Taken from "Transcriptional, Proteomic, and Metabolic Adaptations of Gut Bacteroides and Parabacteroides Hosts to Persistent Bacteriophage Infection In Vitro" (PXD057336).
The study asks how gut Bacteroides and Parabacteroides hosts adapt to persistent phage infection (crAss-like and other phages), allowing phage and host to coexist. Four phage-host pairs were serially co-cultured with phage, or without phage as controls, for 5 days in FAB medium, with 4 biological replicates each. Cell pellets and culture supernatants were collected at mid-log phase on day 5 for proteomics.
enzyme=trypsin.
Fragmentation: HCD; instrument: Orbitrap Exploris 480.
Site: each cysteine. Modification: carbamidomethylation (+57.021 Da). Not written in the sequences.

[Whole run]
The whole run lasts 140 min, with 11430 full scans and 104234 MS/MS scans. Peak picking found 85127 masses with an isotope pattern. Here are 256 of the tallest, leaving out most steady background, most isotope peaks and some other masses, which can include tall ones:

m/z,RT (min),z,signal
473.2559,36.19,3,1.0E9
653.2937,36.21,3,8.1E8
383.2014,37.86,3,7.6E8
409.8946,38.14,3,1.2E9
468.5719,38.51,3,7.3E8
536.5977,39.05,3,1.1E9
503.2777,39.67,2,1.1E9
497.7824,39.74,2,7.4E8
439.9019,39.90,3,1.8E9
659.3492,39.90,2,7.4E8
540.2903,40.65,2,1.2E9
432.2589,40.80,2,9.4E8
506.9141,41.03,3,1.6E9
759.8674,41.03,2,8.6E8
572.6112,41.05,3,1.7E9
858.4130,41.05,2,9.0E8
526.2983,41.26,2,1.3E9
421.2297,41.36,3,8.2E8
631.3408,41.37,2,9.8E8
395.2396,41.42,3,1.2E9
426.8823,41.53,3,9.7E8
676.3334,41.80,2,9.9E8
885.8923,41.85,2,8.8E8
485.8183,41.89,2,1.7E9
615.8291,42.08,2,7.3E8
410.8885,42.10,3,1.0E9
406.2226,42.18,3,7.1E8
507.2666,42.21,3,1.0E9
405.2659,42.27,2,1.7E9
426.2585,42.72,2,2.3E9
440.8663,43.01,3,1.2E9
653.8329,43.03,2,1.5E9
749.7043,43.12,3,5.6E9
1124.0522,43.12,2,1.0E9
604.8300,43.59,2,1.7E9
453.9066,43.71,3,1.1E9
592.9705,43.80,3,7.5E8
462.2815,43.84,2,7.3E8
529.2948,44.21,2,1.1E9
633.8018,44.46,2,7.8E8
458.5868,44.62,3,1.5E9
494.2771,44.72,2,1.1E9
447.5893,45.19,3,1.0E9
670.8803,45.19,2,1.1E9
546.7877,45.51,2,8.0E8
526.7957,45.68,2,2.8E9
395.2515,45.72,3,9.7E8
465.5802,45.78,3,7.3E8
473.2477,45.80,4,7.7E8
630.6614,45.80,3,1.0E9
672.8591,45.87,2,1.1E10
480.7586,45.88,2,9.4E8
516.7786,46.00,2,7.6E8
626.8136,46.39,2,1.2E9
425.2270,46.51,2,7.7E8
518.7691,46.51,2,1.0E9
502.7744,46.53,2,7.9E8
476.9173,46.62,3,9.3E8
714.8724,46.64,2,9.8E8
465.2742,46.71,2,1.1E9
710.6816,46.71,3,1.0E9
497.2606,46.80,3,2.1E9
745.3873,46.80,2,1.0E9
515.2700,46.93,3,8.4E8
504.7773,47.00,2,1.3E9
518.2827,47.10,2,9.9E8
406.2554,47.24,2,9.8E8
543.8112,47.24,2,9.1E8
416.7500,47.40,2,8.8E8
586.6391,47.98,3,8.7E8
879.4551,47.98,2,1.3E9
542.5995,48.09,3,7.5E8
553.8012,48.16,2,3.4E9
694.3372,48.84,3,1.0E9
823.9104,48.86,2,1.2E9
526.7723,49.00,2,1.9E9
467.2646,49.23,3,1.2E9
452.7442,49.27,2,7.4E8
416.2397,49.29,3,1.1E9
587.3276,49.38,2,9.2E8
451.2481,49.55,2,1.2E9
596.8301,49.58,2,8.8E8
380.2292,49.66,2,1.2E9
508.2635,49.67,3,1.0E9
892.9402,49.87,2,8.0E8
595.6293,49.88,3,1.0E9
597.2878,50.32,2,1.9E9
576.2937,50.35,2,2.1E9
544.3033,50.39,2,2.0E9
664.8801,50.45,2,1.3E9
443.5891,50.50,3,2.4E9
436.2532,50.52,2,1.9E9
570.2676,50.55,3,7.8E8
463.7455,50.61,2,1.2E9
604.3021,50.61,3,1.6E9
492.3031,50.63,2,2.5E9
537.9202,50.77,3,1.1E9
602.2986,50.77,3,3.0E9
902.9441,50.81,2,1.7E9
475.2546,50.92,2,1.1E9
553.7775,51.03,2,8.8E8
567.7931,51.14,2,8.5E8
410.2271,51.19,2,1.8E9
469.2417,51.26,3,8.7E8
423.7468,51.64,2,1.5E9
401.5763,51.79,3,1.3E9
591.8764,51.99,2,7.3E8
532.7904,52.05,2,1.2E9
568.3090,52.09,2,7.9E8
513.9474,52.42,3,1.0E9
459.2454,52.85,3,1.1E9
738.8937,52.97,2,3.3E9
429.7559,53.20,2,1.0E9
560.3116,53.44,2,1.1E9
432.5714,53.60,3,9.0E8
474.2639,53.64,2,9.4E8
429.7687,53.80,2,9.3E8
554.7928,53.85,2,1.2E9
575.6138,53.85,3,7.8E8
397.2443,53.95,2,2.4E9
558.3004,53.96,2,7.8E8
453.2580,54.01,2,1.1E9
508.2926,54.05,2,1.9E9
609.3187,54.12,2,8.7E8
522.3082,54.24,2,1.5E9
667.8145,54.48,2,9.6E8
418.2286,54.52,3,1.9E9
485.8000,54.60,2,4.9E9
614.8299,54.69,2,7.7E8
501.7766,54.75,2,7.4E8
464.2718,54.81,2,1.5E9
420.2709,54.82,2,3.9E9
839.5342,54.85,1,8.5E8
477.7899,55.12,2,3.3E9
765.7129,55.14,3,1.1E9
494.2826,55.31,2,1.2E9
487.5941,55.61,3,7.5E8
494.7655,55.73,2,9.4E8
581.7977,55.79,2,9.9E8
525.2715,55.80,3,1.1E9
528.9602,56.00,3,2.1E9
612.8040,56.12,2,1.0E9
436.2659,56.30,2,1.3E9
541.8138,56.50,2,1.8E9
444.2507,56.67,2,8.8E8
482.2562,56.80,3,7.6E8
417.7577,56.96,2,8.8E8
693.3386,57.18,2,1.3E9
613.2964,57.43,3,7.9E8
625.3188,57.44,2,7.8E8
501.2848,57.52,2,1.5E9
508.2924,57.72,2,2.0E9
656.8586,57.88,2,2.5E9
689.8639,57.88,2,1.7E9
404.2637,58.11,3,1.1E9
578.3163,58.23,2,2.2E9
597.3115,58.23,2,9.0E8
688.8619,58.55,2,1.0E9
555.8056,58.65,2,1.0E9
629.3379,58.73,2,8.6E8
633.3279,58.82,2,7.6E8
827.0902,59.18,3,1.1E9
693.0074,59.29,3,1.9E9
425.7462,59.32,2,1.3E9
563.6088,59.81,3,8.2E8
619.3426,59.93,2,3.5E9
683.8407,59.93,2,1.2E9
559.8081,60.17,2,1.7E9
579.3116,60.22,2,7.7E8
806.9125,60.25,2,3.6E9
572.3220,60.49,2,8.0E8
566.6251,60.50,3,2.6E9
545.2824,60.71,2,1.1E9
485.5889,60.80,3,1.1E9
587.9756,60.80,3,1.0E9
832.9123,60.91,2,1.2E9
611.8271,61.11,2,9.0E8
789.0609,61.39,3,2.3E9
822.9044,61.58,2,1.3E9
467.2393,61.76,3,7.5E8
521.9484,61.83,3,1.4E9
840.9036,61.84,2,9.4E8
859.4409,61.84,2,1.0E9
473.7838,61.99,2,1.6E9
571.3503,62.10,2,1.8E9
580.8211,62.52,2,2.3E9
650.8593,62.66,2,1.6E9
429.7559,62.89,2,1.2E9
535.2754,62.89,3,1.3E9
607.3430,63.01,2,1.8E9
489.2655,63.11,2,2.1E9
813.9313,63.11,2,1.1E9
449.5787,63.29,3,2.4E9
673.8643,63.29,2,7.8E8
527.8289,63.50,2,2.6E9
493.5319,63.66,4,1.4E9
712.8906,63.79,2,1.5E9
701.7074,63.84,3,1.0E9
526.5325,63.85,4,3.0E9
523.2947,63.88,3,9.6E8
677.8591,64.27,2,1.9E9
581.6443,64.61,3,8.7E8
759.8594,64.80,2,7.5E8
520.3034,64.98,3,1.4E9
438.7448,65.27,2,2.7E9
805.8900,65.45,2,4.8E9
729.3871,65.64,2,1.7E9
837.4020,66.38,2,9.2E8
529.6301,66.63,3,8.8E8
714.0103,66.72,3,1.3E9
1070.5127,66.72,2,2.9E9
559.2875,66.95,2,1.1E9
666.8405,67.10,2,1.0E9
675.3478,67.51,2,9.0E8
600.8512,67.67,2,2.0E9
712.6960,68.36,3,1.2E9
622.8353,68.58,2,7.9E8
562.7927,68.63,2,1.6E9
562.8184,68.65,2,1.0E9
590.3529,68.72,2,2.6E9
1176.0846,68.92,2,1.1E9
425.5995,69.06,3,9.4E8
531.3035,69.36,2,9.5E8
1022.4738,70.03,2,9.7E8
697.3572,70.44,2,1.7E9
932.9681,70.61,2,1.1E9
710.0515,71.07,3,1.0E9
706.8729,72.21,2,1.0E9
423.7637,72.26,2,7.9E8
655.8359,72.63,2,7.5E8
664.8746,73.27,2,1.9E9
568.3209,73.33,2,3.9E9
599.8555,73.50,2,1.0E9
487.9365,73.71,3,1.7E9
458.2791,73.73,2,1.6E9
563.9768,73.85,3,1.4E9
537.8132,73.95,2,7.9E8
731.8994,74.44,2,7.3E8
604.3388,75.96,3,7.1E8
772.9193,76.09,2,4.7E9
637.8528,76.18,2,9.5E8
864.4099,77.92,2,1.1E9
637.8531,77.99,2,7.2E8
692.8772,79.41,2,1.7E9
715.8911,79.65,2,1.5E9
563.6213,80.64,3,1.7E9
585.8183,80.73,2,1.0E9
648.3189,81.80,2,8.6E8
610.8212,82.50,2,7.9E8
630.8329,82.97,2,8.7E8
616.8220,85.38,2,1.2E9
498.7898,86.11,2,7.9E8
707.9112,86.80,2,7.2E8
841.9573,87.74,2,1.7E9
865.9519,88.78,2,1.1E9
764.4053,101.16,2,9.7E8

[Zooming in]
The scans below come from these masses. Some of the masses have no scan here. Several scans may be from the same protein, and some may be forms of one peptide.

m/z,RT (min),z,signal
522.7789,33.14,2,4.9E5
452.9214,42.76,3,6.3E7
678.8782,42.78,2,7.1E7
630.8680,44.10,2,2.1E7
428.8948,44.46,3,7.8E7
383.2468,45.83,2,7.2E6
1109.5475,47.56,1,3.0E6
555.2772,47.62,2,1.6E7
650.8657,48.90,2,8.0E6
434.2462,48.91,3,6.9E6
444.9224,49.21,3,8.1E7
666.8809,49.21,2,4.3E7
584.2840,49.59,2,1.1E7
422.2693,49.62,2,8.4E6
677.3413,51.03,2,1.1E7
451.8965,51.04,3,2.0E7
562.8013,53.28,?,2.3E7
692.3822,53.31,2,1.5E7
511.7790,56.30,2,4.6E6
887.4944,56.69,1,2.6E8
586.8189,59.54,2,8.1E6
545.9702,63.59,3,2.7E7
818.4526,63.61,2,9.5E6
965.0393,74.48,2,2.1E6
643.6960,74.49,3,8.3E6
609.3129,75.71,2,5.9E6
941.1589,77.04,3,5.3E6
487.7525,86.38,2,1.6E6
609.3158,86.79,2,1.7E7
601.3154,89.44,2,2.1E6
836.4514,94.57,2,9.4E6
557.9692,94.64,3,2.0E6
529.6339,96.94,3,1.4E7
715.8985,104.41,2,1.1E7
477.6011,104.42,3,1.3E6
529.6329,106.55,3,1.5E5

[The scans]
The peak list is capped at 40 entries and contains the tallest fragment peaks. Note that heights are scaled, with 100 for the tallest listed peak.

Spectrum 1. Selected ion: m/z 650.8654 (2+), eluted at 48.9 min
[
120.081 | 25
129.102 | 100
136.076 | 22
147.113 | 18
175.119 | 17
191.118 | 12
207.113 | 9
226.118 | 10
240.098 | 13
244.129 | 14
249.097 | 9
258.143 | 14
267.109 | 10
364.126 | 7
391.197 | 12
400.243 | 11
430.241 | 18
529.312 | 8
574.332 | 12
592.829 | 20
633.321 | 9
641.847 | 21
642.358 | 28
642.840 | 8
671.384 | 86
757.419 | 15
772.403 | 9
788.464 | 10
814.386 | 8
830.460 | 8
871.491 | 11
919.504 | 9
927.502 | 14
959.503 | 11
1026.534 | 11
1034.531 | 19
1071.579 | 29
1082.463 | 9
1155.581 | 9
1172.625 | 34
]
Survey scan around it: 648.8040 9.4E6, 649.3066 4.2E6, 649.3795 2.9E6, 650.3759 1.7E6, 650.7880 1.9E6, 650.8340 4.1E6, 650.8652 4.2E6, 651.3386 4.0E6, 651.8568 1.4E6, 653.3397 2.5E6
Candidate sequences:
1. KTGSGLDIVPSAR, high, 99%
Ion assignments:
  175.12 y1
  258.14 int. SGL
  430.24 y4
  529.31 y5
  642.36 precursor-NH3++
  757.42 y7
  871.49 b9
  1071.58 y11
  1172.63 y12
Probably mixed in: EHDMTILQTGR (2+, m/z 650.82): b2 267.11, y5 574.33, y7 788.46, y8 919.50, y9 1034.53

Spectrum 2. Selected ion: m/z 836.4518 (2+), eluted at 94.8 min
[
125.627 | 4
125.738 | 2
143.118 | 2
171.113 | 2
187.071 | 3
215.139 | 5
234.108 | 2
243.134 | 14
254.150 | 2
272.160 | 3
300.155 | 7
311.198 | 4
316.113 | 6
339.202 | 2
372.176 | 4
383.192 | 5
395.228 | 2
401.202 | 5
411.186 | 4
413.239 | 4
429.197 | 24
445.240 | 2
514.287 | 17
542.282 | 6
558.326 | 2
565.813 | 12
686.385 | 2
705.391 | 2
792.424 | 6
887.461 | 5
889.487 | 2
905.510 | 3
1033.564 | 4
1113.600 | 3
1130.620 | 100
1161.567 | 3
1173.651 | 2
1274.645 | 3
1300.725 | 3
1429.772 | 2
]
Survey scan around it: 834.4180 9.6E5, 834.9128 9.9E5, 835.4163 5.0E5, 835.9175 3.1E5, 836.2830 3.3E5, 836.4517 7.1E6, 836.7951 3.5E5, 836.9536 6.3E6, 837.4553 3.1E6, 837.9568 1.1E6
Candidate sequences:
1. IEEGIPGAISFLSNPK, high, 99%
Ion assignments:
  143.12 int. GI-CO
  171.11 int. GI
  187.07 int. EG
  215.14 a2
  243.13 b2
  254.15 int. AIS-H2O
  272.16 int. AIS
  300.16 int. EGI
  316.11 int. EEG
  339.20 int. IPGA
  372.18 b3
  401.20 a4
  411.19 b4-H2O
  429.20 b4
  445.24 y4
  514.29 a5
  542.28 b5
  558.33 y5
  565.81 y11++
  705.39 y6
  792.42 y7
  905.51 y8
  1033.56 y10
  1113.60 y11-NH3
  1130.62 y11
  1300.73 y13
  1429.77 y14

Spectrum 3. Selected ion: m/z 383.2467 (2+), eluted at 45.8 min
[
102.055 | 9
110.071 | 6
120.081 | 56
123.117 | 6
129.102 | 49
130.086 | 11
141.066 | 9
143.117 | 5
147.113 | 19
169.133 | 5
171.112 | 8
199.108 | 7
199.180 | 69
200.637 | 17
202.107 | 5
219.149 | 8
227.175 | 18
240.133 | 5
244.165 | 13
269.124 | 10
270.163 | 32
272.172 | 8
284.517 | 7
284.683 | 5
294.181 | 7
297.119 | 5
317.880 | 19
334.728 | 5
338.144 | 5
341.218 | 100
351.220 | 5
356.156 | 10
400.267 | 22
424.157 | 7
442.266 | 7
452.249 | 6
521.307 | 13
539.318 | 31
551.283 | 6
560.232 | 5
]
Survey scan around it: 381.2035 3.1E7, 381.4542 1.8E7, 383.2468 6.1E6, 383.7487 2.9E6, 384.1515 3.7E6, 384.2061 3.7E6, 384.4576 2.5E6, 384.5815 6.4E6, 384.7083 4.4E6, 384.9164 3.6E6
Candidate sequences:
1. ILPTPPK, high, 99%
Ion assignments:
  129.10 y1-H2O
  130.09 y1-NH3
  147.11 y1
  171.11 int. PT-CO
  199.11 int. PT
  199.18 a2
  227.18 b2
  244.17 y2
  270.16 y5++
  341.22 y3
  442.27 y4
  521.31 y5-H2O
  539.32 y5

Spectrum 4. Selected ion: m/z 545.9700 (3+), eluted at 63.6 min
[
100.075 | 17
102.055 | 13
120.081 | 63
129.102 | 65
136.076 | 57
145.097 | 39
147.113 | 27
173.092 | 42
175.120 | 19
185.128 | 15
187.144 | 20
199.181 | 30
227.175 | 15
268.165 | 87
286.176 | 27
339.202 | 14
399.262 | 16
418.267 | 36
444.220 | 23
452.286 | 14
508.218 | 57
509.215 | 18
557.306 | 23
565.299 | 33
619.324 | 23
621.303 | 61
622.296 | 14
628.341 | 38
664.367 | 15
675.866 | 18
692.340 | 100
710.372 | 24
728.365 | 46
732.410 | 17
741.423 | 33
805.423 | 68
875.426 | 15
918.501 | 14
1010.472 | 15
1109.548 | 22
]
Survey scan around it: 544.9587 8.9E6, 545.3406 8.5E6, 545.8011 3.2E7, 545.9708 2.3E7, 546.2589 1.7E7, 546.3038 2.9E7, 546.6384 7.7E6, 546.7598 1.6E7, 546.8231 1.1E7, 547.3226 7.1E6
Candidate sequences:
1. ATLIKVDNAYESLAK, high, 99%
Ion assignments:
  102.06 imm. E
  129.10 y1-H2O
  136.08 imm. Y
  145.10 a2
  147.11 y1
  173.09 b2
  268.17 b3-H2O
  286.18 b3
  399.26 b4
  418.27 y4
  619.32 y11++
  675.87 y12++
  710.37 y6
  732.41 y13++
  1010.47 y9
  1109.55 y10

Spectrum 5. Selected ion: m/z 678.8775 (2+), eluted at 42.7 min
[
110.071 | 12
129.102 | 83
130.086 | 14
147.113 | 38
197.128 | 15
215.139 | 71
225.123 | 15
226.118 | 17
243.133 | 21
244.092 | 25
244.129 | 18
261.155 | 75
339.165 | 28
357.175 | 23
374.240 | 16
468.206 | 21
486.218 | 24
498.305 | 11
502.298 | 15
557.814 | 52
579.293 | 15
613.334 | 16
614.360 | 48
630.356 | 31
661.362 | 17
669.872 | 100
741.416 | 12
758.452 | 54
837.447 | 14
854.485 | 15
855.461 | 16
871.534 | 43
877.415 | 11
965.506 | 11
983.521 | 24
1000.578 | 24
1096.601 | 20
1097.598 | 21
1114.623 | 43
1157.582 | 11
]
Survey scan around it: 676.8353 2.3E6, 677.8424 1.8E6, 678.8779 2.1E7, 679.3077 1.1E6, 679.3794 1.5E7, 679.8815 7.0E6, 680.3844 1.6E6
Candidate sequences:
1. ELNELKQQINK, high, 99%
Ion assignments:
  129.10 y1-H2O
  130.09 y1-NH3
  147.11 y1
  215.14 a2
  225.12 b2-H2O
  243.13 b2
  244.09 int. NE
  244.13 y2-NH3
  261.16 y2
  339.17 b3-H2O
  357.18 b3
  374.24 y3
  468.21 b4-H2O
  486.22 b4
  498.31 int. LKQQ
  502.30 y4
  557.81 y9++
  613.33 y5-NH3
  614.36 y10++
  630.36 y5
  669.87 precursor-H2O++
  758.45 y6
  837.45 b7-H2O
  855.46 b7
  871.53 y7
  965.51 b8-H2O
  983.52 b8
  1000.58 y8
  1096.60 b9
  1097.60 y9-NH3
  1114.62 y9

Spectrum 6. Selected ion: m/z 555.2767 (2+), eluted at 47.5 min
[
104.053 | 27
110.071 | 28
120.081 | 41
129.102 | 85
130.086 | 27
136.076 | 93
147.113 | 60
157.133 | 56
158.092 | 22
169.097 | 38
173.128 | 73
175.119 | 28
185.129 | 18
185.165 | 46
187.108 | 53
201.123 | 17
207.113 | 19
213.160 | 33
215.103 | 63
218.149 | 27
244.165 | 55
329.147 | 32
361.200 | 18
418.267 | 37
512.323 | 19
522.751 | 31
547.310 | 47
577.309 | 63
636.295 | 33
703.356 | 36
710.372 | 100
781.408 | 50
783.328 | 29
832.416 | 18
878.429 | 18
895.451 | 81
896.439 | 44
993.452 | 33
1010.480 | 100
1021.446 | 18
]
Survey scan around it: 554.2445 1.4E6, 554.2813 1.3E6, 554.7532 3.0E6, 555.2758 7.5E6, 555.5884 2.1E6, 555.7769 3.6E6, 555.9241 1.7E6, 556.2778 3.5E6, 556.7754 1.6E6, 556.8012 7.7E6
Relative to scan 4, the neutral mass is about 526.35 Da lighter. Shared peaks include that scan's y1, y4, y6 and y9.
Candidate sequences:
1. VDNAYESLAK, high, 99%
Ion assignments:
  129.10 y1-H2O
  130.09 y1-NH3
  136.08 imm. Y
  147.11 y1
  157.13 int. LA-CO
  185.13 int. LA
  187.11 a2
  201.12 y2-NH3
  215.10 b2
  218.15 y2
  329.15 b3
  418.27 y4
  547.31 y5
  710.37 y6
  781.41 y7
  878.43 y8-NH3
  895.45 y8
  993.45 y9-NH3
  1010.48 y9

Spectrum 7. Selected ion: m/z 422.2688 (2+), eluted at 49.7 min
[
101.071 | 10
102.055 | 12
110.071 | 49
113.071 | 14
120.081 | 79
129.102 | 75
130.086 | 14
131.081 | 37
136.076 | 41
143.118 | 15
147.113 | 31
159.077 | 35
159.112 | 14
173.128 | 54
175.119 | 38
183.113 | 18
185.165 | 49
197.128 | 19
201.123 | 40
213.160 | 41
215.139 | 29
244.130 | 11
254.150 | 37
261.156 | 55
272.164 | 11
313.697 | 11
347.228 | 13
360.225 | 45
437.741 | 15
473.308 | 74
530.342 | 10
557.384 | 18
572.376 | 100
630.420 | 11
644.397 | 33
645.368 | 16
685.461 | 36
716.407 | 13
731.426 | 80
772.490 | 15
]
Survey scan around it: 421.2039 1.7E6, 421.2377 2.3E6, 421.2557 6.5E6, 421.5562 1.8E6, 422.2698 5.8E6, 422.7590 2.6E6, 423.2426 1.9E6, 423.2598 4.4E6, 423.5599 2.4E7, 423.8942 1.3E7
Candidate sequences:
1. ASIVLVNK, high, 99%
Ion assignments:
  129.10 y1-H2O
  130.09 y1-NH3
  131.08 a2
  147.11 y1
  159.08 b2
  244.13 y2-NH3
  254.15 b3-H2O
  261.16 y2
  272.16 b3
  360.23 y3
  473.31 y4
  572.38 y5
  685.46 y6
  772.49 y7

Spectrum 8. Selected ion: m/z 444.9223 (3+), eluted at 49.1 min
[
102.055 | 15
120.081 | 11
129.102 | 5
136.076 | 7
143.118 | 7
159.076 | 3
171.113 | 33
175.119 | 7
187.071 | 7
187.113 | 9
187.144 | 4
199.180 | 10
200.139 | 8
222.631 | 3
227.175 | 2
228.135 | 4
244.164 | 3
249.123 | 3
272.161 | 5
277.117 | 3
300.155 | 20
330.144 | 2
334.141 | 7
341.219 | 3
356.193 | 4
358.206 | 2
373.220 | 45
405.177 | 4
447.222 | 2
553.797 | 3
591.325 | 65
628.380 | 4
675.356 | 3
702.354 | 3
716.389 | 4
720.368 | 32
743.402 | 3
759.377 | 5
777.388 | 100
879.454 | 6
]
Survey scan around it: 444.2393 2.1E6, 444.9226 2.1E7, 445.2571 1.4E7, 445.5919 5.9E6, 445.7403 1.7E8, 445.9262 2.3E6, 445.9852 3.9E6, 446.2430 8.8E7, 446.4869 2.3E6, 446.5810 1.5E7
Candidate sequences:
1. LLNLYEQSKPK, fairly high, 90%
Ion assignments:
  102.06 imm. E
  129.10 y1-H2O
  136.08 imm. Y
  199.18 a2
  227.18 b2
  244.16 y2
  341.22 b3
  553.80 y9++
  716.39 y6
  879.45 y7

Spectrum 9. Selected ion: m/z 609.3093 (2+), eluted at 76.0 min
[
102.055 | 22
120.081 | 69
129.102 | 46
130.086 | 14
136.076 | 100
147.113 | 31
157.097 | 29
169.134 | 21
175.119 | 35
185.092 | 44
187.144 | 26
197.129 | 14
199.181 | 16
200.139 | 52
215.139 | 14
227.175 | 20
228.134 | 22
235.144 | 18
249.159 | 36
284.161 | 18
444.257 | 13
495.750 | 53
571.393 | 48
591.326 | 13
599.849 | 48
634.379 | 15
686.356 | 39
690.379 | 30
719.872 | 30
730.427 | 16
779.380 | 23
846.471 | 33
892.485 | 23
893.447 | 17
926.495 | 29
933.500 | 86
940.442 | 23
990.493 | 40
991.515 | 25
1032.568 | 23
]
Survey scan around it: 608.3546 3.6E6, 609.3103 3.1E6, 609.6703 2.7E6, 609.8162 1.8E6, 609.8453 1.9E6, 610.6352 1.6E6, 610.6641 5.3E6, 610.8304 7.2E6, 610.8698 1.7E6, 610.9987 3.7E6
Candidate sequences:
1. NLPDM(+15.99)LTELR, fairly high, 90%
Ion assignments:
  102.06 imm. E
  175.12 y1
  200.14 a2
  228.13 b2
  495.75 y8++
  893.45 y7
  926.50 y8-CH4SO
  990.49 y8

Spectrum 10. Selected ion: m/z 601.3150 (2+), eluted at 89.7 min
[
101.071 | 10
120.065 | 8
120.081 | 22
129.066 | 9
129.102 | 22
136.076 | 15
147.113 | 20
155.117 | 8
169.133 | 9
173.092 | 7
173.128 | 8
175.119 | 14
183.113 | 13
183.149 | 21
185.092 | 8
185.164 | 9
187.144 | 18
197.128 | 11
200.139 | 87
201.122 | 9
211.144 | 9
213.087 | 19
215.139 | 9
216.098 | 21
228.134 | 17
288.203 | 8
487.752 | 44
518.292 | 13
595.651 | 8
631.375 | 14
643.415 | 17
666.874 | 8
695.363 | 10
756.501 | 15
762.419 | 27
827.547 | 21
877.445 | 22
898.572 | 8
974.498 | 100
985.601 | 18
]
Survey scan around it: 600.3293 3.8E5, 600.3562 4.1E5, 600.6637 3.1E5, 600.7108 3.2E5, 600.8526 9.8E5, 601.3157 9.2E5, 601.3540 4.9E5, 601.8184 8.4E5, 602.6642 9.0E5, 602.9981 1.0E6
Compared with scan 9, this peptide measures about 15.99 Da lighter. Shared peaks include that scan's b2 and y1. Shifted by that mass, divided by the ion's charge: scan 9's y7 to 877.45, y8 to 974.50, y8++ to 487.75.
Candidate sequences:
1. NLPDMLTELR, high, 99%
Ion assignments:
  175.12 y1
  183.15 int. LP-CO
  185.09 int. PD-CO
  187.14 int. LT-CO
  197.13 int. LT-H2O
  200.14 a2
  211.14 int. LP
  213.09 int. PD
  215.14 int. LT
  228.13 b2
  288.20 y2
  487.75 y8++
  518.29 y4
  631.38 y5
  762.42 y6
  877.45 y7
  974.50 y8
Probably mixed in: TNSAALAQILAK (2+, m/z 600.85): y1 147.11, b2 216.10, y6 643.42, y7 756.50, y9 898.57, y10 985.60

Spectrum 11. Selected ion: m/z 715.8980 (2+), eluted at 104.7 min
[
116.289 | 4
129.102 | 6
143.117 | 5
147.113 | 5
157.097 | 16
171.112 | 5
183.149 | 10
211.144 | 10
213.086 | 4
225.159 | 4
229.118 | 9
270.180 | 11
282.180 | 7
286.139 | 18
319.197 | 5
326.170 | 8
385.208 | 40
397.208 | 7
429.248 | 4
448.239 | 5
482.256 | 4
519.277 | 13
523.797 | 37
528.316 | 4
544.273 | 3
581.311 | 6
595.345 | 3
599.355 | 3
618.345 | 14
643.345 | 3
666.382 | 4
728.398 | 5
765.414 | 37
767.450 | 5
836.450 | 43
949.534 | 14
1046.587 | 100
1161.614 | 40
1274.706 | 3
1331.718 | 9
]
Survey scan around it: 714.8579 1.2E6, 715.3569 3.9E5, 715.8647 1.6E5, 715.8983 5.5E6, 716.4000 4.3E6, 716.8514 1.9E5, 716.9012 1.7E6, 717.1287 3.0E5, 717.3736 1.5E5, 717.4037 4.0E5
Candidate sequences:
1. VGIDPLAFVAETAK, high, 99%
Ion assignments:
  129.10 a2
  143.12 int. GI-CO
  147.11 y1
  157.10 b2
  171.11 int. GI
  183.15 int. PL-CO
  211.14 int. PL
  213.09 int. DP
  229.12 int. ID
  270.18 b3
  282.18 int. PLA
  286.14 int. GID
  319.20 y3
  326.17 int. IDP
  385.21 b4
  397.21 int. DPLA
  429.25 int. PLAF
  448.24 y4
  482.26 b5
  519.28 y5
  523.80 y10++
  528.32 int. PLAFV
  581.31 y11++
  595.35 b6
  599.36 int. PLAFVA
  618.35 y6
  666.38 b7
  765.41 y7
  836.45 y8
  949.53 y9
  1046.59 y10
  1161.61 y11
  1274.71 y12
  1331.72 y13

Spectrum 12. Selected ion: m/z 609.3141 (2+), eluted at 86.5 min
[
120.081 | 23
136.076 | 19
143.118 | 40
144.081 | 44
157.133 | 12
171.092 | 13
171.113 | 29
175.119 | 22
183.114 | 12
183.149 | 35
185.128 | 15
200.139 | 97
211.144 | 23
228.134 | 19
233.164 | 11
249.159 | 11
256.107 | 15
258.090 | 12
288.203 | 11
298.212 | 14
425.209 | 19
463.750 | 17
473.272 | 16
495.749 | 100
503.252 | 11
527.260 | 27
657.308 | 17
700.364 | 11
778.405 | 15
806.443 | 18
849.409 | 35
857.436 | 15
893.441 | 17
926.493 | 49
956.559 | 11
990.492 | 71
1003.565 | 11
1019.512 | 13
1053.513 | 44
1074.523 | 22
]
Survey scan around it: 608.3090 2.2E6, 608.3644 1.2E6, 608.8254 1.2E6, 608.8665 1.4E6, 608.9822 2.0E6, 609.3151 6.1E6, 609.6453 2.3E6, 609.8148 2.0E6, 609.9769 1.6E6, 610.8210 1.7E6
Same precursor as scan 9, but 11 min later. Shared peaks include that scan's b2, y1, y7, y8 and y8++.
Candidate sequences:
1. NLPDM(+15.99)LTELR, high, 99%
Ion assignments:
  175.12 y1
  200.14 a2
  228.13 b2
  288.20 y2
  463.75 y8-CH4SO++
  495.75 y8++
  778.41 y6
  893.44 y7
  926.49 y8-CH4SO
  990.49 y8

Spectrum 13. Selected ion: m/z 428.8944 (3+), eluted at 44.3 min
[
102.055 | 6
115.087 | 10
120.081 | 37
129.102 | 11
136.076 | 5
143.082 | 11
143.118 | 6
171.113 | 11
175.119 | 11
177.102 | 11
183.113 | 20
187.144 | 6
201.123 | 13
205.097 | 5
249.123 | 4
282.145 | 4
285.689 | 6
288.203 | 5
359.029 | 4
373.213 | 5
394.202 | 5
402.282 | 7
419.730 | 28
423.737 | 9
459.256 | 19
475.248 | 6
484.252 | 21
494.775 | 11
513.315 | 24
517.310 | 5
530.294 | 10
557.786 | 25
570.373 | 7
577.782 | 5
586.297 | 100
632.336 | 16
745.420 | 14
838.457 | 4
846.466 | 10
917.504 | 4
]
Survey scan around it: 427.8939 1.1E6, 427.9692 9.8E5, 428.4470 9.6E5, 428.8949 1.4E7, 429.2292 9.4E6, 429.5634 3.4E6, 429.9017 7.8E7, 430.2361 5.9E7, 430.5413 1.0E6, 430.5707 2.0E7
Candidate sequences: unassigned

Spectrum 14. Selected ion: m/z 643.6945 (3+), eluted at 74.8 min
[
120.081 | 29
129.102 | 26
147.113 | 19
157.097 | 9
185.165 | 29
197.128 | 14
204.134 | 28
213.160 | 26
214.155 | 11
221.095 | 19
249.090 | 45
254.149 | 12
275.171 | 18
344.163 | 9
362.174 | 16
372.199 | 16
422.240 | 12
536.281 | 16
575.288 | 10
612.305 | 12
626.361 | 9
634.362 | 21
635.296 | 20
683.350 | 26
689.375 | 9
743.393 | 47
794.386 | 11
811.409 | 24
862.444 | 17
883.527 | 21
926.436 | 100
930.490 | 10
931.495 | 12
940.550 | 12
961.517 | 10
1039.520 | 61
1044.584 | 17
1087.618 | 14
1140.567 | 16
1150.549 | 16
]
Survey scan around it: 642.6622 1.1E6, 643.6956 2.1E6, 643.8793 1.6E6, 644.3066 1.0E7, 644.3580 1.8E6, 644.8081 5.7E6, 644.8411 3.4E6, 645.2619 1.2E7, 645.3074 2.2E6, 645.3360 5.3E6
Candidate sequences:
1. ASIVLVNKDFVPEQEIK, fairly high, 90%
Ion assignments:
  120.08 imm. F
  129.10 y1-H2O
  147.11 y1
  254.15 b3-H2O
  372.20 y6++
  743.39 y6
  940.55 b9
  1087.62 b10
Probably mixed in: M(+15.99)TIDQFNFAGK (2+, m/z 644.31): y2 204.13, b2 249.09, y3 275.17, b3 362.17, y4 422.24, y5 536.28, y6 683.35, y7 811.41, y8 926.44, y9 1039.52, y10 1140.57

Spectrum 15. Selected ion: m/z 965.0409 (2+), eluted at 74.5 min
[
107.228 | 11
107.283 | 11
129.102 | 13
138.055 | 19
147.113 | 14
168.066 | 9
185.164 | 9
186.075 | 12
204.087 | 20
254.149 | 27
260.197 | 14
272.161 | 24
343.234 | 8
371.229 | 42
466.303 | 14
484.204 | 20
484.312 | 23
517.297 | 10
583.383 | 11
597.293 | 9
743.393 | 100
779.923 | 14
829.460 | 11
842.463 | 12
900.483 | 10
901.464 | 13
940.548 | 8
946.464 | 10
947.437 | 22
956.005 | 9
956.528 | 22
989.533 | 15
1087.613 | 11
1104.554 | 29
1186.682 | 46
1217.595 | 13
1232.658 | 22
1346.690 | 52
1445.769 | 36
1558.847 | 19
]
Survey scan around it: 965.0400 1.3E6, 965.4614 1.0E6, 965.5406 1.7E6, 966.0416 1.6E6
The same neutral mass as scan 14, at another charge and at about the same time. Shared peaks include that scan's b9, b10, y1 and y6.
Candidate sequences:
1. ASIVLVNKDFVPEQEIK, high, 99%
Ion assignments:
  129.10 y1-H2O
  147.11 y1
  254.15 b3-H2O
  260.20 y2
  272.16 b3
  343.23 a4
  371.23 b4
  466.30 b5-H2O
  484.20 int. PEQE
  484.31 b5
  517.30 y4
  583.38 b6
  743.39 y6
  779.92 y13++
  829.46 y14++
  842.46 y7
  940.55 b9
  956.53 precursor-NH3++
  989.53 y8
  1087.61 b10
  1104.55 y9
  1186.68 b11
  1232.66 y10
  1346.69 y11
  1445.77 y12
  1558.85 y13

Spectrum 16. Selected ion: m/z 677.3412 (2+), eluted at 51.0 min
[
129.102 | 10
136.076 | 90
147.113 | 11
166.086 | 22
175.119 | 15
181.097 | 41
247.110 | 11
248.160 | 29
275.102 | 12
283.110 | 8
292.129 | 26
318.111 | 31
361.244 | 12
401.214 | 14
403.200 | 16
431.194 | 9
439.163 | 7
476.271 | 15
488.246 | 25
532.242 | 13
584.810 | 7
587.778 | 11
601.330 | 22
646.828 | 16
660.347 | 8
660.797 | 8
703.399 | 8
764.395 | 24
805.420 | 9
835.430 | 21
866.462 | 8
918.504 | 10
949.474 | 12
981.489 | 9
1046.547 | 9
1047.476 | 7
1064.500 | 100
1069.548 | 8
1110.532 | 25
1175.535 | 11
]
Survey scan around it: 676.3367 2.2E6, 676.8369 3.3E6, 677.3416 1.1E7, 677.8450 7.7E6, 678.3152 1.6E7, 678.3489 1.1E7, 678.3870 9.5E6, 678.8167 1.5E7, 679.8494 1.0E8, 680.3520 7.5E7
Candidate sequences:
1. ADVDDAGHLITAR, low, 60%
2. EQRTHTISPER, very low, 15%
Ion assignments under the best match:
  175.12 y1

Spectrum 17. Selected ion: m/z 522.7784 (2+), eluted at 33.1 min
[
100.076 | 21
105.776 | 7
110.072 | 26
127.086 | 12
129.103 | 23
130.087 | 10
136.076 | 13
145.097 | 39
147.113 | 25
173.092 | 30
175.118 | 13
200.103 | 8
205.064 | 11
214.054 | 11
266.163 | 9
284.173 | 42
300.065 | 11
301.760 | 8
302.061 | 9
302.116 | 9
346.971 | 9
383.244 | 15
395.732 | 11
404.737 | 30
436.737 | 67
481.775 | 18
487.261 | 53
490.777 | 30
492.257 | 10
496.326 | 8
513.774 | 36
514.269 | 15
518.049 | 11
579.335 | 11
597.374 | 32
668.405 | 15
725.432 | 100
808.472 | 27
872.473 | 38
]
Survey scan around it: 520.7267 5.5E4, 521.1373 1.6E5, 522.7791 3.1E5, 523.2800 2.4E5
Candidate sequences:
1. ATM(+15.99)GATIVHK, high, 99%
Ion assignments:
  110.07 imm. H
  129.10 y1-H2O
  130.09 y1-NH3
  145.10 a2
  147.11 y1
  173.09 b2
  205.06 int. M(+15.99)G
  266.16 y2-H2O
  284.17 y2
  302.12 b3-H2O
  383.24 y3
  404.74 y8-CH4SO++
  436.74 y8++
  487.26 y9++
  496.33 y4
  513.77 precursor-H2O++
  514.27 precursor-NH3++
  597.37 y5
  668.41 y6
  725.43 y7
  808.47 y8-CH4SO
  872.47 y8

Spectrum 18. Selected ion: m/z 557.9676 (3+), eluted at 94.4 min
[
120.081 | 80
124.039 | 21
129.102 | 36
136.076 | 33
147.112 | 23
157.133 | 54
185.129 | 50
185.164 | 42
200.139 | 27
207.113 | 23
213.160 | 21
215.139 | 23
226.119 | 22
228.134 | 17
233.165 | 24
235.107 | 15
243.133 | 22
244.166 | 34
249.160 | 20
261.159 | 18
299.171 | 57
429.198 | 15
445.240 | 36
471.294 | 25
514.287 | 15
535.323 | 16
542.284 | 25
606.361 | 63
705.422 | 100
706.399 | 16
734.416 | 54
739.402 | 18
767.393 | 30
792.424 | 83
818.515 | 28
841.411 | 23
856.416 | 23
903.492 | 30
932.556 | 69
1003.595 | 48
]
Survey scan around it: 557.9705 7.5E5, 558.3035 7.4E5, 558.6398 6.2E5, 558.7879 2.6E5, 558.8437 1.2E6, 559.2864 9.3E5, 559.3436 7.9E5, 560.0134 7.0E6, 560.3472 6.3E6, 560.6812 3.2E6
Same neutral mass as scan 2, in a different charge state and at about the same time. Recurring here: scan 2's b2, b4, b5, y4 and y7.
Candidate sequences:
1. IEEGIPGAISFLSNPK, high, 99%
Ion assignments:
  120.08 imm. F
  129.10 y1-H2O
  147.11 y1
  215.14 a2
  226.12 int. PGA
  243.13 b2
  244.17 y2
  429.20 b4
  445.24 y4
  514.29 a5
  542.28 b5
  739.40 a8
  767.39 b8
  792.42 y7
Probably mixed in: IANLVAFLQK (2+, m/z 558.84): b2 185.13, b3 299.17, y4 535.32, y5 606.36, y7 818.52, y8 932.56, y9 1003.60

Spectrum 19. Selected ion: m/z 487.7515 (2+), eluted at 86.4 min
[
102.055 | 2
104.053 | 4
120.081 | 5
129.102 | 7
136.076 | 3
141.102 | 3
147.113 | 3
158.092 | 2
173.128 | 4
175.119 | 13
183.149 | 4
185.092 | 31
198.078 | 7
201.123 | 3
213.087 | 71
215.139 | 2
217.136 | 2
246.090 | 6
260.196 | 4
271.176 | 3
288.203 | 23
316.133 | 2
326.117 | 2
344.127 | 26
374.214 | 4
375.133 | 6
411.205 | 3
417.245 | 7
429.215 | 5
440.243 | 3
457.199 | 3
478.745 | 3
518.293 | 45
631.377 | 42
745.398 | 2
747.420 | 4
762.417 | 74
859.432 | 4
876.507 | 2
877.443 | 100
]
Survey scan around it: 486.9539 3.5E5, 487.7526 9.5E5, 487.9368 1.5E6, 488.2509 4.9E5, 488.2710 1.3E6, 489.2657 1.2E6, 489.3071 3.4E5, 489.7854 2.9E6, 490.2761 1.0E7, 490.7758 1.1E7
Compared with scan 10, the neutral mass is about 227.13 Da lighter. Shared peaks include that scan's y1, y2, y4, y5, y6 and y7.
Candidate sequences:
1. PDMLTELR, high, 99%
Ion assignments:
  102.06 imm. E
  104.05 imm. M
  158.09 y1-NH3
  175.12 y1
  185.09 a2
  213.09 b2
  215.14 int. LT
  271.18 y2-NH3
  288.20 y2
  316.13 a3
  326.12 b3-H2O
  344.13 b3
  417.25 y3
  478.75 precursor-H2O++
  518.29 y4
  631.38 y5
  745.40 y6-NH3
  762.42 y6
  859.43 y7-H2O
  877.44 y7

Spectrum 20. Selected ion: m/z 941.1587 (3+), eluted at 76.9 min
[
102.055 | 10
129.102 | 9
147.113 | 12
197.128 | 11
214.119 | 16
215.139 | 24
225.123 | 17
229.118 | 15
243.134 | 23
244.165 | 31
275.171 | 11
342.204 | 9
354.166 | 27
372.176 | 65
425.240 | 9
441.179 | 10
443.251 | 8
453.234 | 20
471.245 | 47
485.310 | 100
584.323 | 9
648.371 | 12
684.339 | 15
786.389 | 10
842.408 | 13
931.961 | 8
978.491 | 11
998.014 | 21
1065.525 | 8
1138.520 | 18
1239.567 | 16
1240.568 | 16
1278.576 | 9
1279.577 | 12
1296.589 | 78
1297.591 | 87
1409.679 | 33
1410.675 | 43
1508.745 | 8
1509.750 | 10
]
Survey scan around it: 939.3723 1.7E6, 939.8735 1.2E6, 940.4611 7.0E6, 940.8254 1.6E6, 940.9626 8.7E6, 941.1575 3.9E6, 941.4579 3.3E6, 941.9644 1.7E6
Candidate sequences:
1. VNLGAQSGVPSNIKDGSQLIGTPPMDPK isolated at M+1, low, 60%
Ion assignments:
  129.10 y1-H2O
  147.11 y1
  214.12 b2
  244.17 y2
  684.34 y6
  842.41 y8
  998.01 y19++

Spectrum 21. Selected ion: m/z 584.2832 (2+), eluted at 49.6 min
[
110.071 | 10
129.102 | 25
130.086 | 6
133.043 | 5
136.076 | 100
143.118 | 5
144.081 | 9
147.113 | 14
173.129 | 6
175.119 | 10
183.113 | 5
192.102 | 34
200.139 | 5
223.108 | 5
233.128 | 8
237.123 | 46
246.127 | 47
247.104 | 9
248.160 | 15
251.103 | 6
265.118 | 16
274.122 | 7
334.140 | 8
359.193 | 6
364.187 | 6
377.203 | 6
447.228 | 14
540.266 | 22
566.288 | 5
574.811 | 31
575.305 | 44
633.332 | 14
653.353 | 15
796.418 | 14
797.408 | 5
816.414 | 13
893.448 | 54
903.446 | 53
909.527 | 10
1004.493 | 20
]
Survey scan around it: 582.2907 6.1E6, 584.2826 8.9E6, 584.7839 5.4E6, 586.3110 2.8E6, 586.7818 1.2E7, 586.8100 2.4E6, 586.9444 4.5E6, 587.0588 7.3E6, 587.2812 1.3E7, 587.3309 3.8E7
Candidate sequences:
1. YTSYIYETK, high, 99%
Ion assignments:
  129.10 y1-H2O
  130.09 y1-NH3
  136.08 imm. Y
  147.11 y1
  223.11 int. SY-CO
  237.12 a2
  248.16 y2
  251.10 int. SY
  265.12 b2
  334.14 b3-H2O
  359.19 y3-H2O
  364.19 int. SYI
  377.20 y3
  540.27 y4
  653.35 y5
  816.41 y6
  903.45 y7
  1004.49 y8

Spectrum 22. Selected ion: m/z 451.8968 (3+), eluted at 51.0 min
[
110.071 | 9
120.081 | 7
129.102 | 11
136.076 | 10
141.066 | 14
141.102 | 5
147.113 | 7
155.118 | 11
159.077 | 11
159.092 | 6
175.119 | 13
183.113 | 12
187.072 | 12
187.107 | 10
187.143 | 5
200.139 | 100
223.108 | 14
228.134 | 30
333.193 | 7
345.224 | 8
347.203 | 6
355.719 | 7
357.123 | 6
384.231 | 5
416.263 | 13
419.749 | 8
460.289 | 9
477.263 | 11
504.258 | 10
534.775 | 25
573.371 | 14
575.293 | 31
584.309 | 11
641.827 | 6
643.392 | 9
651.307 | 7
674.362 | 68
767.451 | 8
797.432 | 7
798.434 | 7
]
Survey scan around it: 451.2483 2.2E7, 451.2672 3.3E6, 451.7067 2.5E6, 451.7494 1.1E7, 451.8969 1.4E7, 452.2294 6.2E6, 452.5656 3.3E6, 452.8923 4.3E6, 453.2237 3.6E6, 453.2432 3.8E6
Candidate sequences:
1. ADVDDAGHLITAR, high, 99%
Ion assignments:
  110.07 imm. H
  159.08 a2
  175.12 y1
  187.07 b2
  347.20 y3
  355.72 y6++
  384.23 y7++
  419.75 y8++
  460.29 y4
  477.26 y9++
  534.78 y10++
  573.37 y5
  584.31 y11++
  641.83 y12++
  767.45 y7

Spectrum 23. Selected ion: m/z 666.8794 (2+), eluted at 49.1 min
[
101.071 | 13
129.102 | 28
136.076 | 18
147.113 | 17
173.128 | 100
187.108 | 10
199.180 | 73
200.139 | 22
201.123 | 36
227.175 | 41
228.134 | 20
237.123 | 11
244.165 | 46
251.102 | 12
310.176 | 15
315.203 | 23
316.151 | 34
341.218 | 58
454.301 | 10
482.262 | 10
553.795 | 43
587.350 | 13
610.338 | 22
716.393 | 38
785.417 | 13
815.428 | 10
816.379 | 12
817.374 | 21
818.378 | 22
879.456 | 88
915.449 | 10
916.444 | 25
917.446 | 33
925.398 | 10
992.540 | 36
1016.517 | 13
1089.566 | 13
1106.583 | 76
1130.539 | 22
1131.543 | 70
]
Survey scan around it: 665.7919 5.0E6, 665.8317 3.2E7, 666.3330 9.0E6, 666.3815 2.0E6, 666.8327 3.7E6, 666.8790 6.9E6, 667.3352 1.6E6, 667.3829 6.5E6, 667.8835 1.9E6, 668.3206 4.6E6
Same neutral mass as scan 8, at another charge and at about the same time. Shared peaks include that scan's b2, b3, y2, y6, y7 and y9++.
Candidate sequences:
1. LLNLYEQSKPK, high, 99%
Ion assignments:
  101.07 imm. Q
  129.10 y1-H2O
  136.08 imm. Y
  147.11 y1
  199.18 a2
  200.14 int. LN-CO
  227.18 b2
  228.13 int. LN
  244.17 y2
  341.22 b3
  454.30 b4
  553.80 y9++
  587.35 y5
  610.34 y10++
  716.39 y6
  879.46 y7
  992.54 y8
  1089.57 y9-NH3
  1106.58 y9

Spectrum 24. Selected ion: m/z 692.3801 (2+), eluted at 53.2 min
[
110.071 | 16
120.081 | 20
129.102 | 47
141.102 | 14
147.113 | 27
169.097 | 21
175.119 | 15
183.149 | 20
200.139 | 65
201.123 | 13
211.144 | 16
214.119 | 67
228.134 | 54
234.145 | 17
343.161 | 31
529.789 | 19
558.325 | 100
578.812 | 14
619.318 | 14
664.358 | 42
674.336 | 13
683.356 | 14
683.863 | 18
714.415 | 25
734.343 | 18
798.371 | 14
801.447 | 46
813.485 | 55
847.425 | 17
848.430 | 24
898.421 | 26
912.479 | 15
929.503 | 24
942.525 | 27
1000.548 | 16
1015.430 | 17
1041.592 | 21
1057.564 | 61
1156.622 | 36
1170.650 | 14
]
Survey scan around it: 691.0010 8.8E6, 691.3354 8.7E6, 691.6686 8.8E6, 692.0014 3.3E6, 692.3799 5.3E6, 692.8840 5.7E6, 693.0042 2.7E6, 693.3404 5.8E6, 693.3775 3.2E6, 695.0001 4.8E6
Candidate sequences:
1. VNLGAQSGVPSNIK, high, 99%
Ion assignments:
  129.10 y1-H2O
  147.11 y1
  214.12 b2
  558.33 y5
  683.86 precursor-NH3++
  714.42 y7
  801.45 y8
  912.48 y9-NH3
  929.50 y9
  1000.55 y10
  1057.56 y11
  1170.65 y12

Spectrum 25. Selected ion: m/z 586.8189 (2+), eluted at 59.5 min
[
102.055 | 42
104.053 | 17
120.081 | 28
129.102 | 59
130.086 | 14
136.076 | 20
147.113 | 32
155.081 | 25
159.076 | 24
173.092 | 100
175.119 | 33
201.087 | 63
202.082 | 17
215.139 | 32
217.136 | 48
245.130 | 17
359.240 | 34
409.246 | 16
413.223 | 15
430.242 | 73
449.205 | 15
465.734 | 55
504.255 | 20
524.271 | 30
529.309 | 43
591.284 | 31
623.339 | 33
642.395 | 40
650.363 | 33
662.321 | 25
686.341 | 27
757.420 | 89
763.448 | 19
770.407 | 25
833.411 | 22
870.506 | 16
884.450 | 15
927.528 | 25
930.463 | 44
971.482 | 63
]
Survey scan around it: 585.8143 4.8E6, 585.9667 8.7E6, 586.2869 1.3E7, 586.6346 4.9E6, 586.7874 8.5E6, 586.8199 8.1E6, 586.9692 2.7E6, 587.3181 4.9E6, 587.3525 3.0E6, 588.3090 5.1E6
Against scan 1, this peptide measures about 128.09 Da lighter. Shared peaks include that scan's y1, y4, y5 and y7.
Candidate sequences:
1. TGSGLDIVPSAR, high, 99%
Ion assignments:
  159.08 b2
  175.12 y1
  202.08 int. GSG
  430.24 y4
  529.31 y5
  642.40 y6
  757.42 y7
  870.51 y8
  927.53 y9
Probably mixed in: AESNFVDYVK (2+, m/z 586.29): y1 147.11, b2 201.09, y3 409.25, y4 524.27, y5 623.34, y6 770.41, y7 884.45, y8 971.48

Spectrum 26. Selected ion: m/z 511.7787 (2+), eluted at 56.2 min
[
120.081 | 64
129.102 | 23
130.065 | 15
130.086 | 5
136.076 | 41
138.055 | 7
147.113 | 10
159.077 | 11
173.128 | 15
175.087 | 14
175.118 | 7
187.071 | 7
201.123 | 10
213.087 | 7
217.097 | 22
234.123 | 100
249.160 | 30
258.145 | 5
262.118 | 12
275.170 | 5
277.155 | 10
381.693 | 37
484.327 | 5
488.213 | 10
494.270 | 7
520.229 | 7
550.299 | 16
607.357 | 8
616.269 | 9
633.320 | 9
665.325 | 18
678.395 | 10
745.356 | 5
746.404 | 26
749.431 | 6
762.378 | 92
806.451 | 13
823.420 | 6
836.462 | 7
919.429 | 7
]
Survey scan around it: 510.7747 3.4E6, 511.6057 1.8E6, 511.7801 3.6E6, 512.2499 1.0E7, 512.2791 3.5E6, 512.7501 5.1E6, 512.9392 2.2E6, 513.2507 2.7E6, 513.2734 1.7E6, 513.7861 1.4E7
Candidate sequences:
1. YILLNSDGK, high, 99%
Ion assignments:
  129.10 y1-H2O
  130.09 y1-NH3
  136.08 imm. Y
  147.11 y1
  249.16 a2
  277.16 b2
  633.32 y6
  746.40 y7
Probably mixed in: DASAALYGVR (2+, m/z 511.77): y1 175.12, b2 187.07, y4 494.27, y5 607.36, y6 678.40, y7 749.43, y8 836.46

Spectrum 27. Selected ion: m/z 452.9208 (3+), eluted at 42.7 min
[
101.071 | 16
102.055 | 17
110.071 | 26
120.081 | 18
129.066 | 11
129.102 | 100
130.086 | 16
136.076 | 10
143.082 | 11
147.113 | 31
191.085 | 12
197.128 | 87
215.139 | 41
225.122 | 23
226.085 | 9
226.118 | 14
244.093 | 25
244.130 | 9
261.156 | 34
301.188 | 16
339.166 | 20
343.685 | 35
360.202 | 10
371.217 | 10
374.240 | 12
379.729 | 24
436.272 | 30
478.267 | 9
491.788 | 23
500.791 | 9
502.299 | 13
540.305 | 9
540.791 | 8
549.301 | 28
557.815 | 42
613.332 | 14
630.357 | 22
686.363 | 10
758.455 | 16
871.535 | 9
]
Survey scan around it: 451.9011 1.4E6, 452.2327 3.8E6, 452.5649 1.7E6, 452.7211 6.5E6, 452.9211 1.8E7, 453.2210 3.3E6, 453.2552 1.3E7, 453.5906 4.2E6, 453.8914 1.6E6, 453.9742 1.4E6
The same neutral mass as scan 5, at another charge and at about the same time. The peaks in common include scan 5's y1, y2, y3, y4, y5, y6, y7 and y9++.
Candidate sequences:
1. ELNELKQQINK, high, 99%
Ion assignments:
  101.07 imm. Q
  102.06 a1
  129.10 y1-H2O
  130.09 y1-NH3
  147.11 y1
  215.14 a2
  225.12 b2-H2O
  226.09 int. NE-H2O
  244.09 int. NE
  244.13 y2-NH3
  261.16 y2
  339.17 b3-H2O
  371.22 y6-NH3++
  374.24 y3
  379.73 y6++
  436.27 y7++
  491.79 y8-H2O++
  500.79 y8++
  502.30 y4
  549.30 y9-NH3++
  557.82 y9++
  613.33 y5-NH3
  630.36 y5
  758.46 y6
  871.54 y7

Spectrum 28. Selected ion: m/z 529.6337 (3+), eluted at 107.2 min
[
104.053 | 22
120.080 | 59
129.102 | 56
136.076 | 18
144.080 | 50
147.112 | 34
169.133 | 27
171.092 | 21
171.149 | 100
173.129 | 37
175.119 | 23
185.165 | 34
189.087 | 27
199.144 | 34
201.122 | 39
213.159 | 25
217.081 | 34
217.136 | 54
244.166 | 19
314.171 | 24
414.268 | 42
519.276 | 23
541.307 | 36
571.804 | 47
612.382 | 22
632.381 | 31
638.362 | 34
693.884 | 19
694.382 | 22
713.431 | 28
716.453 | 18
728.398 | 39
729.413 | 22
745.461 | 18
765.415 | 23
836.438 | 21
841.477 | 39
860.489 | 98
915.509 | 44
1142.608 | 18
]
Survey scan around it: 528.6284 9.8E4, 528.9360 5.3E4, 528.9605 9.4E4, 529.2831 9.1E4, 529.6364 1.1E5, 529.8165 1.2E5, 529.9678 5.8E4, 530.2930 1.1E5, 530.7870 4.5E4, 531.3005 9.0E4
Relative to scan 11, the neutral mass is about 156.10 Da heavier. Recurring here: scan 11's y1, y5, y7 and y8. Moved by the same mass: that scan's b4 to 541.31 (b5 here), b5 to 638.36 (b6 here).
Candidate sequences:
1. RVGIDPLAFVAETAK, fairly high, 90%
Ion assignments:
  120.08 b2-NH3++
  129.10 y1-H2O
  147.11 y1
  201.12 y2-NH3
  519.28 y5
  541.31 b5
  638.36 b6
  765.42 y7
  836.44 y8
Probably mixed in: VVDLFAPIGK (2+, m/z 529.82): b2 199.14, b3 314.17, y4 414.27, y7 745.46, y8 860.49

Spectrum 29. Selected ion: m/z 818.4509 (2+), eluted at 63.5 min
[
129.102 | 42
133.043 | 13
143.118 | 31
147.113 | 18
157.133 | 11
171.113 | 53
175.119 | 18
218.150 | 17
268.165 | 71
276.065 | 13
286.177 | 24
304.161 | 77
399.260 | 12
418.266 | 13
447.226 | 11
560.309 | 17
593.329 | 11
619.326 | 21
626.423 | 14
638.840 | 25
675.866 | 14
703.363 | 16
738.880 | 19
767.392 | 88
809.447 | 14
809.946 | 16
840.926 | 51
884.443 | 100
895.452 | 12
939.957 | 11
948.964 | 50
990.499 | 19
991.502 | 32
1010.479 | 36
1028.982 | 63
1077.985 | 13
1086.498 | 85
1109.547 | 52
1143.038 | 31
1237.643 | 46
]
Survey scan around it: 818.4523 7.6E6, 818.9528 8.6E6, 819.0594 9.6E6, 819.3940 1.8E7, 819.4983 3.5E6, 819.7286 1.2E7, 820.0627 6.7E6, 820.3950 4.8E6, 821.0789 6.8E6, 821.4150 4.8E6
Same neutral mass as scan 4, at another charge and at about the same time. Recurring here: that scan's b3, b4, y1, y4, y9, y10, y11++ and y12++.
Candidate sequences:
1. ATLIKVDNAYESLAK, high, 99%
Ion assignments:
  129.10 y1-H2O
  147.11 y1
  218.15 y2
  268.17 b3-H2O
  286.18 b3
  399.26 b4
  418.27 y4
  619.33 y11++
  626.42 b6
  675.87 y12++
  809.45 precursor-H2O++
  809.95 precursor-H2O++ M+1
  895.45 y8
  1010.48 y9
  1109.55 y10
  1237.64 y11

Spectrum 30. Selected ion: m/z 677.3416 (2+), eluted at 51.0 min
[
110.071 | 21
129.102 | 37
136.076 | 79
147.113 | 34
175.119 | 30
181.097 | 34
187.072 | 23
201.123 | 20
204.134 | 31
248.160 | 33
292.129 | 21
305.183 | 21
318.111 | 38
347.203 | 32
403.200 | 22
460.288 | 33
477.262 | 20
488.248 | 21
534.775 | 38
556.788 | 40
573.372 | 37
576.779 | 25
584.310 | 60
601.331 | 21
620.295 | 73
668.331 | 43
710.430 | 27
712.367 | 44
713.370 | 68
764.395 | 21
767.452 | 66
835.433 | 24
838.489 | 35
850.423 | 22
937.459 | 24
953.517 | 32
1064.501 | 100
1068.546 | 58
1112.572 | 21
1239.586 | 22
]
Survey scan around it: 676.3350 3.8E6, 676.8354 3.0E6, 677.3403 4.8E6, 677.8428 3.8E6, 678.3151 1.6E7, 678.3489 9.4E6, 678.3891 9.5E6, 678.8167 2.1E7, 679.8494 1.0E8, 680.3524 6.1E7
The same neutral mass as scan 22, at another charge and at about the same time. Recurring here: scan 22's y1, y3, y4, y5, y7, y9++, y10++ and y11++.
Candidate sequences:
1. ADVDDAGHLITAR, high, 99%
Ion assignments:
  110.07 imm. H
  175.12 y1
  187.07 b2
  347.20 y3
  460.29 y4
  477.26 y9++
  534.78 y10++
  573.37 y5
  584.31 y11++
  668.33 precursor-H2O++
  710.43 y6
  767.45 y7
  838.49 y8
  953.52 y9
  1068.55 y10

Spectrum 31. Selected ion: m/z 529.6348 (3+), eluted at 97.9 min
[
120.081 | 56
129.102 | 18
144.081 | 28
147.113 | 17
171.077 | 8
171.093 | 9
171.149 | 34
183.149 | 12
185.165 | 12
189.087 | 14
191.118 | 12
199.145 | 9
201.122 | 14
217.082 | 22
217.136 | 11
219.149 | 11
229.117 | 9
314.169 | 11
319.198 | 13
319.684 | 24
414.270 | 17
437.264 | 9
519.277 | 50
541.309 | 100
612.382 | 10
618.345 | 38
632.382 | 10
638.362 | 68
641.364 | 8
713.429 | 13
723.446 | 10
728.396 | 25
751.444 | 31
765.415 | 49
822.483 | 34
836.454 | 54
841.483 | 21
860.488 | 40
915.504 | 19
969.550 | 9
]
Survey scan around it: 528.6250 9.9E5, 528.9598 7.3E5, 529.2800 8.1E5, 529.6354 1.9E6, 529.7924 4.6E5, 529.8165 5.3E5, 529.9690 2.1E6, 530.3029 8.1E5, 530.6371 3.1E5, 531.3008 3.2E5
Same precursor as scan 28, but 9 min earlier. Shared peaks include that scan's b5, b6, y1, y5, y7 and y8.
Candidate sequences:
1. RVGIDPLAFVAETAK, high, 99%
Ion assignments:
  120.08 b2-NH3++
  129.10 y1-H2O
  147.11 y1
  201.12 y2-NH3
  229.12 int. ID
  319.20 y3
  319.68 b6++
  519.28 y5
  541.31 b5
  618.35 y6
  638.36 b6
  723.45 a7
  751.44 b7
  765.42 y7
  822.48 b8
  836.45 y8
  969.55 b9

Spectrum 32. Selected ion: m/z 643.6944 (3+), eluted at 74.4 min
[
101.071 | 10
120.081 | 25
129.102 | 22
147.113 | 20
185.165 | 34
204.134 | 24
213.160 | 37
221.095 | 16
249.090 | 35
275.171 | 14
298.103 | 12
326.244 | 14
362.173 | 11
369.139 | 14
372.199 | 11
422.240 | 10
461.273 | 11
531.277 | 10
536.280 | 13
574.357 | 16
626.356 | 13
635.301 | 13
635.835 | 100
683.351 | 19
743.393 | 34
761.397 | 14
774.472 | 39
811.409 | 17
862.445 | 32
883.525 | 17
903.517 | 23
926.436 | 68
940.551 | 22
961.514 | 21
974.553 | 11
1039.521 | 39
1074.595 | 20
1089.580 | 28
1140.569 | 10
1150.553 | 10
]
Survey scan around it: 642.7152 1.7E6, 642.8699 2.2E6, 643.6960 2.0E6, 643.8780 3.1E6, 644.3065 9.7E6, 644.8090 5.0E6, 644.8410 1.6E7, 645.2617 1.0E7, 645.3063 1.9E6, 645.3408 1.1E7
Same precursor as scan 14 and at about the same time. Shared peaks include that scan's b9, y1, y6 and y6++.
Candidate sequences:
1. ASIVLVNKDFVPEQEIK, low, 60%
Ion assignments:
  101.07 imm. Q
  120.08 imm. F
  129.10 y1-H2O
  147.11 y1
  372.20 y6++
  743.39 y6
  940.55 b9
Probably mixed in: M(+15.99)TIDQFNFAGK (2+, m/z 644.30): y2 204.13, b2 249.09, y3 275.17, b3 362.17, y4 422.24, y5 536.28, y6 683.35, y7 811.41, y8 926.44, y9 1039.52, y10 1140.57

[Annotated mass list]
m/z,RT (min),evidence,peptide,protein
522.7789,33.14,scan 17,ATM(+15.99)GATIVHK,lpxD
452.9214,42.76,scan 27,ELNELKQQINK,lpxD
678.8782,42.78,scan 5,ELNELKQQINK,lpxD
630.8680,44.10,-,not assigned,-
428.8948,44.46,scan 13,not assigned,-
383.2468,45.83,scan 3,ILPTPPK,DUF5018 domain-containing protein (A0AAQ0LQI7)
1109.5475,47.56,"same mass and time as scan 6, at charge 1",VDNAYESLAK,lpxD
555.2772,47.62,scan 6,VDNAYESLAK,lpxD
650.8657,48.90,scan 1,KTGSGLDIVPSAR,DUF5018 domain-containing protein (A0AAQ0LQI7)
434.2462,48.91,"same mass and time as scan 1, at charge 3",KTGSGLDIVPSAR,DUF5018 domain-containing protein (A0AAQ0LQI7)
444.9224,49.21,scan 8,LLNLYEQSKPK,lpxD
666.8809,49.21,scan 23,LLNLYEQSKPK,lpxD
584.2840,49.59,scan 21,YTSYIYETK,lpxD
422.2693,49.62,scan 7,ASIVLVNK,lpxD
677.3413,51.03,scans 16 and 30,ADVDDAGHLITAR,DUF5018 domain-containing protein (A0AAQ0LQI7)
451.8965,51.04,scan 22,ADVDDAGHLITAR,DUF5018 domain-containing protein (A0AAQ0LQI7)
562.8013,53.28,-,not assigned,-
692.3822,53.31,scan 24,VNLGAQSGVPSNIK,lpxD
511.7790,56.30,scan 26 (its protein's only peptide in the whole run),YILLNSDGK,TlpA family protein disulfide reductase (A0AB37MG55) (rests on one peptide)
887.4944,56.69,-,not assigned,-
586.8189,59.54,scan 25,TGSGLDIVPSAR,DUF5018 domain-containing protein (A0AAQ0LQI7)
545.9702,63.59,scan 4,ATLIKVDNAYESLAK,lpxD
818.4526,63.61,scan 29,ATLIKVDNAYESLAK,lpxD
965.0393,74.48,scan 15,ASIVLVNKDFVPEQEIK,lpxD
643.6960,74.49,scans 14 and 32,ASIVLVNKDFVPEQEIK,lpxD
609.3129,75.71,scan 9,NLPDM(+15.99)LTELR,lpxD
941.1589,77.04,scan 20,VNLGAQSGVPSNIKDGSQLIGTPPMDPK isolated at M+1 (uncertain),"lpxD, if the peptide is right"
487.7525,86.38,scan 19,PDMLTELR,lpxD
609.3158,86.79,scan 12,NLPDM(+15.99)LTELR,lpxD
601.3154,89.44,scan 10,NLPDMLTELR,lpxD
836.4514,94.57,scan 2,IEEGIPGAISFLSNPK,lpxD
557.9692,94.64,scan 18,IEEGIPGAISFLSNPK,lpxD
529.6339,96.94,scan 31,RVGIDPLAFVAETAK,lpxD
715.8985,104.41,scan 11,VGIDPLAFVAETAK,lpxD
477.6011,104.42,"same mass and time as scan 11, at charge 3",VGIDPLAFVAETAK,lpxD
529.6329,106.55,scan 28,RVGIDPLAFVAETAK,lpxD

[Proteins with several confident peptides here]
- Scans 1, 3, 22, 25 and 30: 4 peptides of DUF5018 domain-containing protein (DWX27_06685, A0AAQ0LQI7, Bacteroides intestinalis). These scans cover residues 126-132, 178-190 and 196-208 of its 472 residues. Scan 16 may belong here too.
- Scans 2, 4, 5, 6, 7, 8, 9, 10, 11, 12, 14, 15, 17, 18, 19, 21, 23, 24, 27, 28, 29 and 31: 14 peptides of UDP-3-O-acylglucosamine N-acyltransferase (lpxD, A0A3E4KUS0, Bacteroides intestinalis). These scans cover residues 30-112, 219-228, 284-297, 322-331 and 336-346 of its 346 residues. Scans 20 and 32 may belong here too.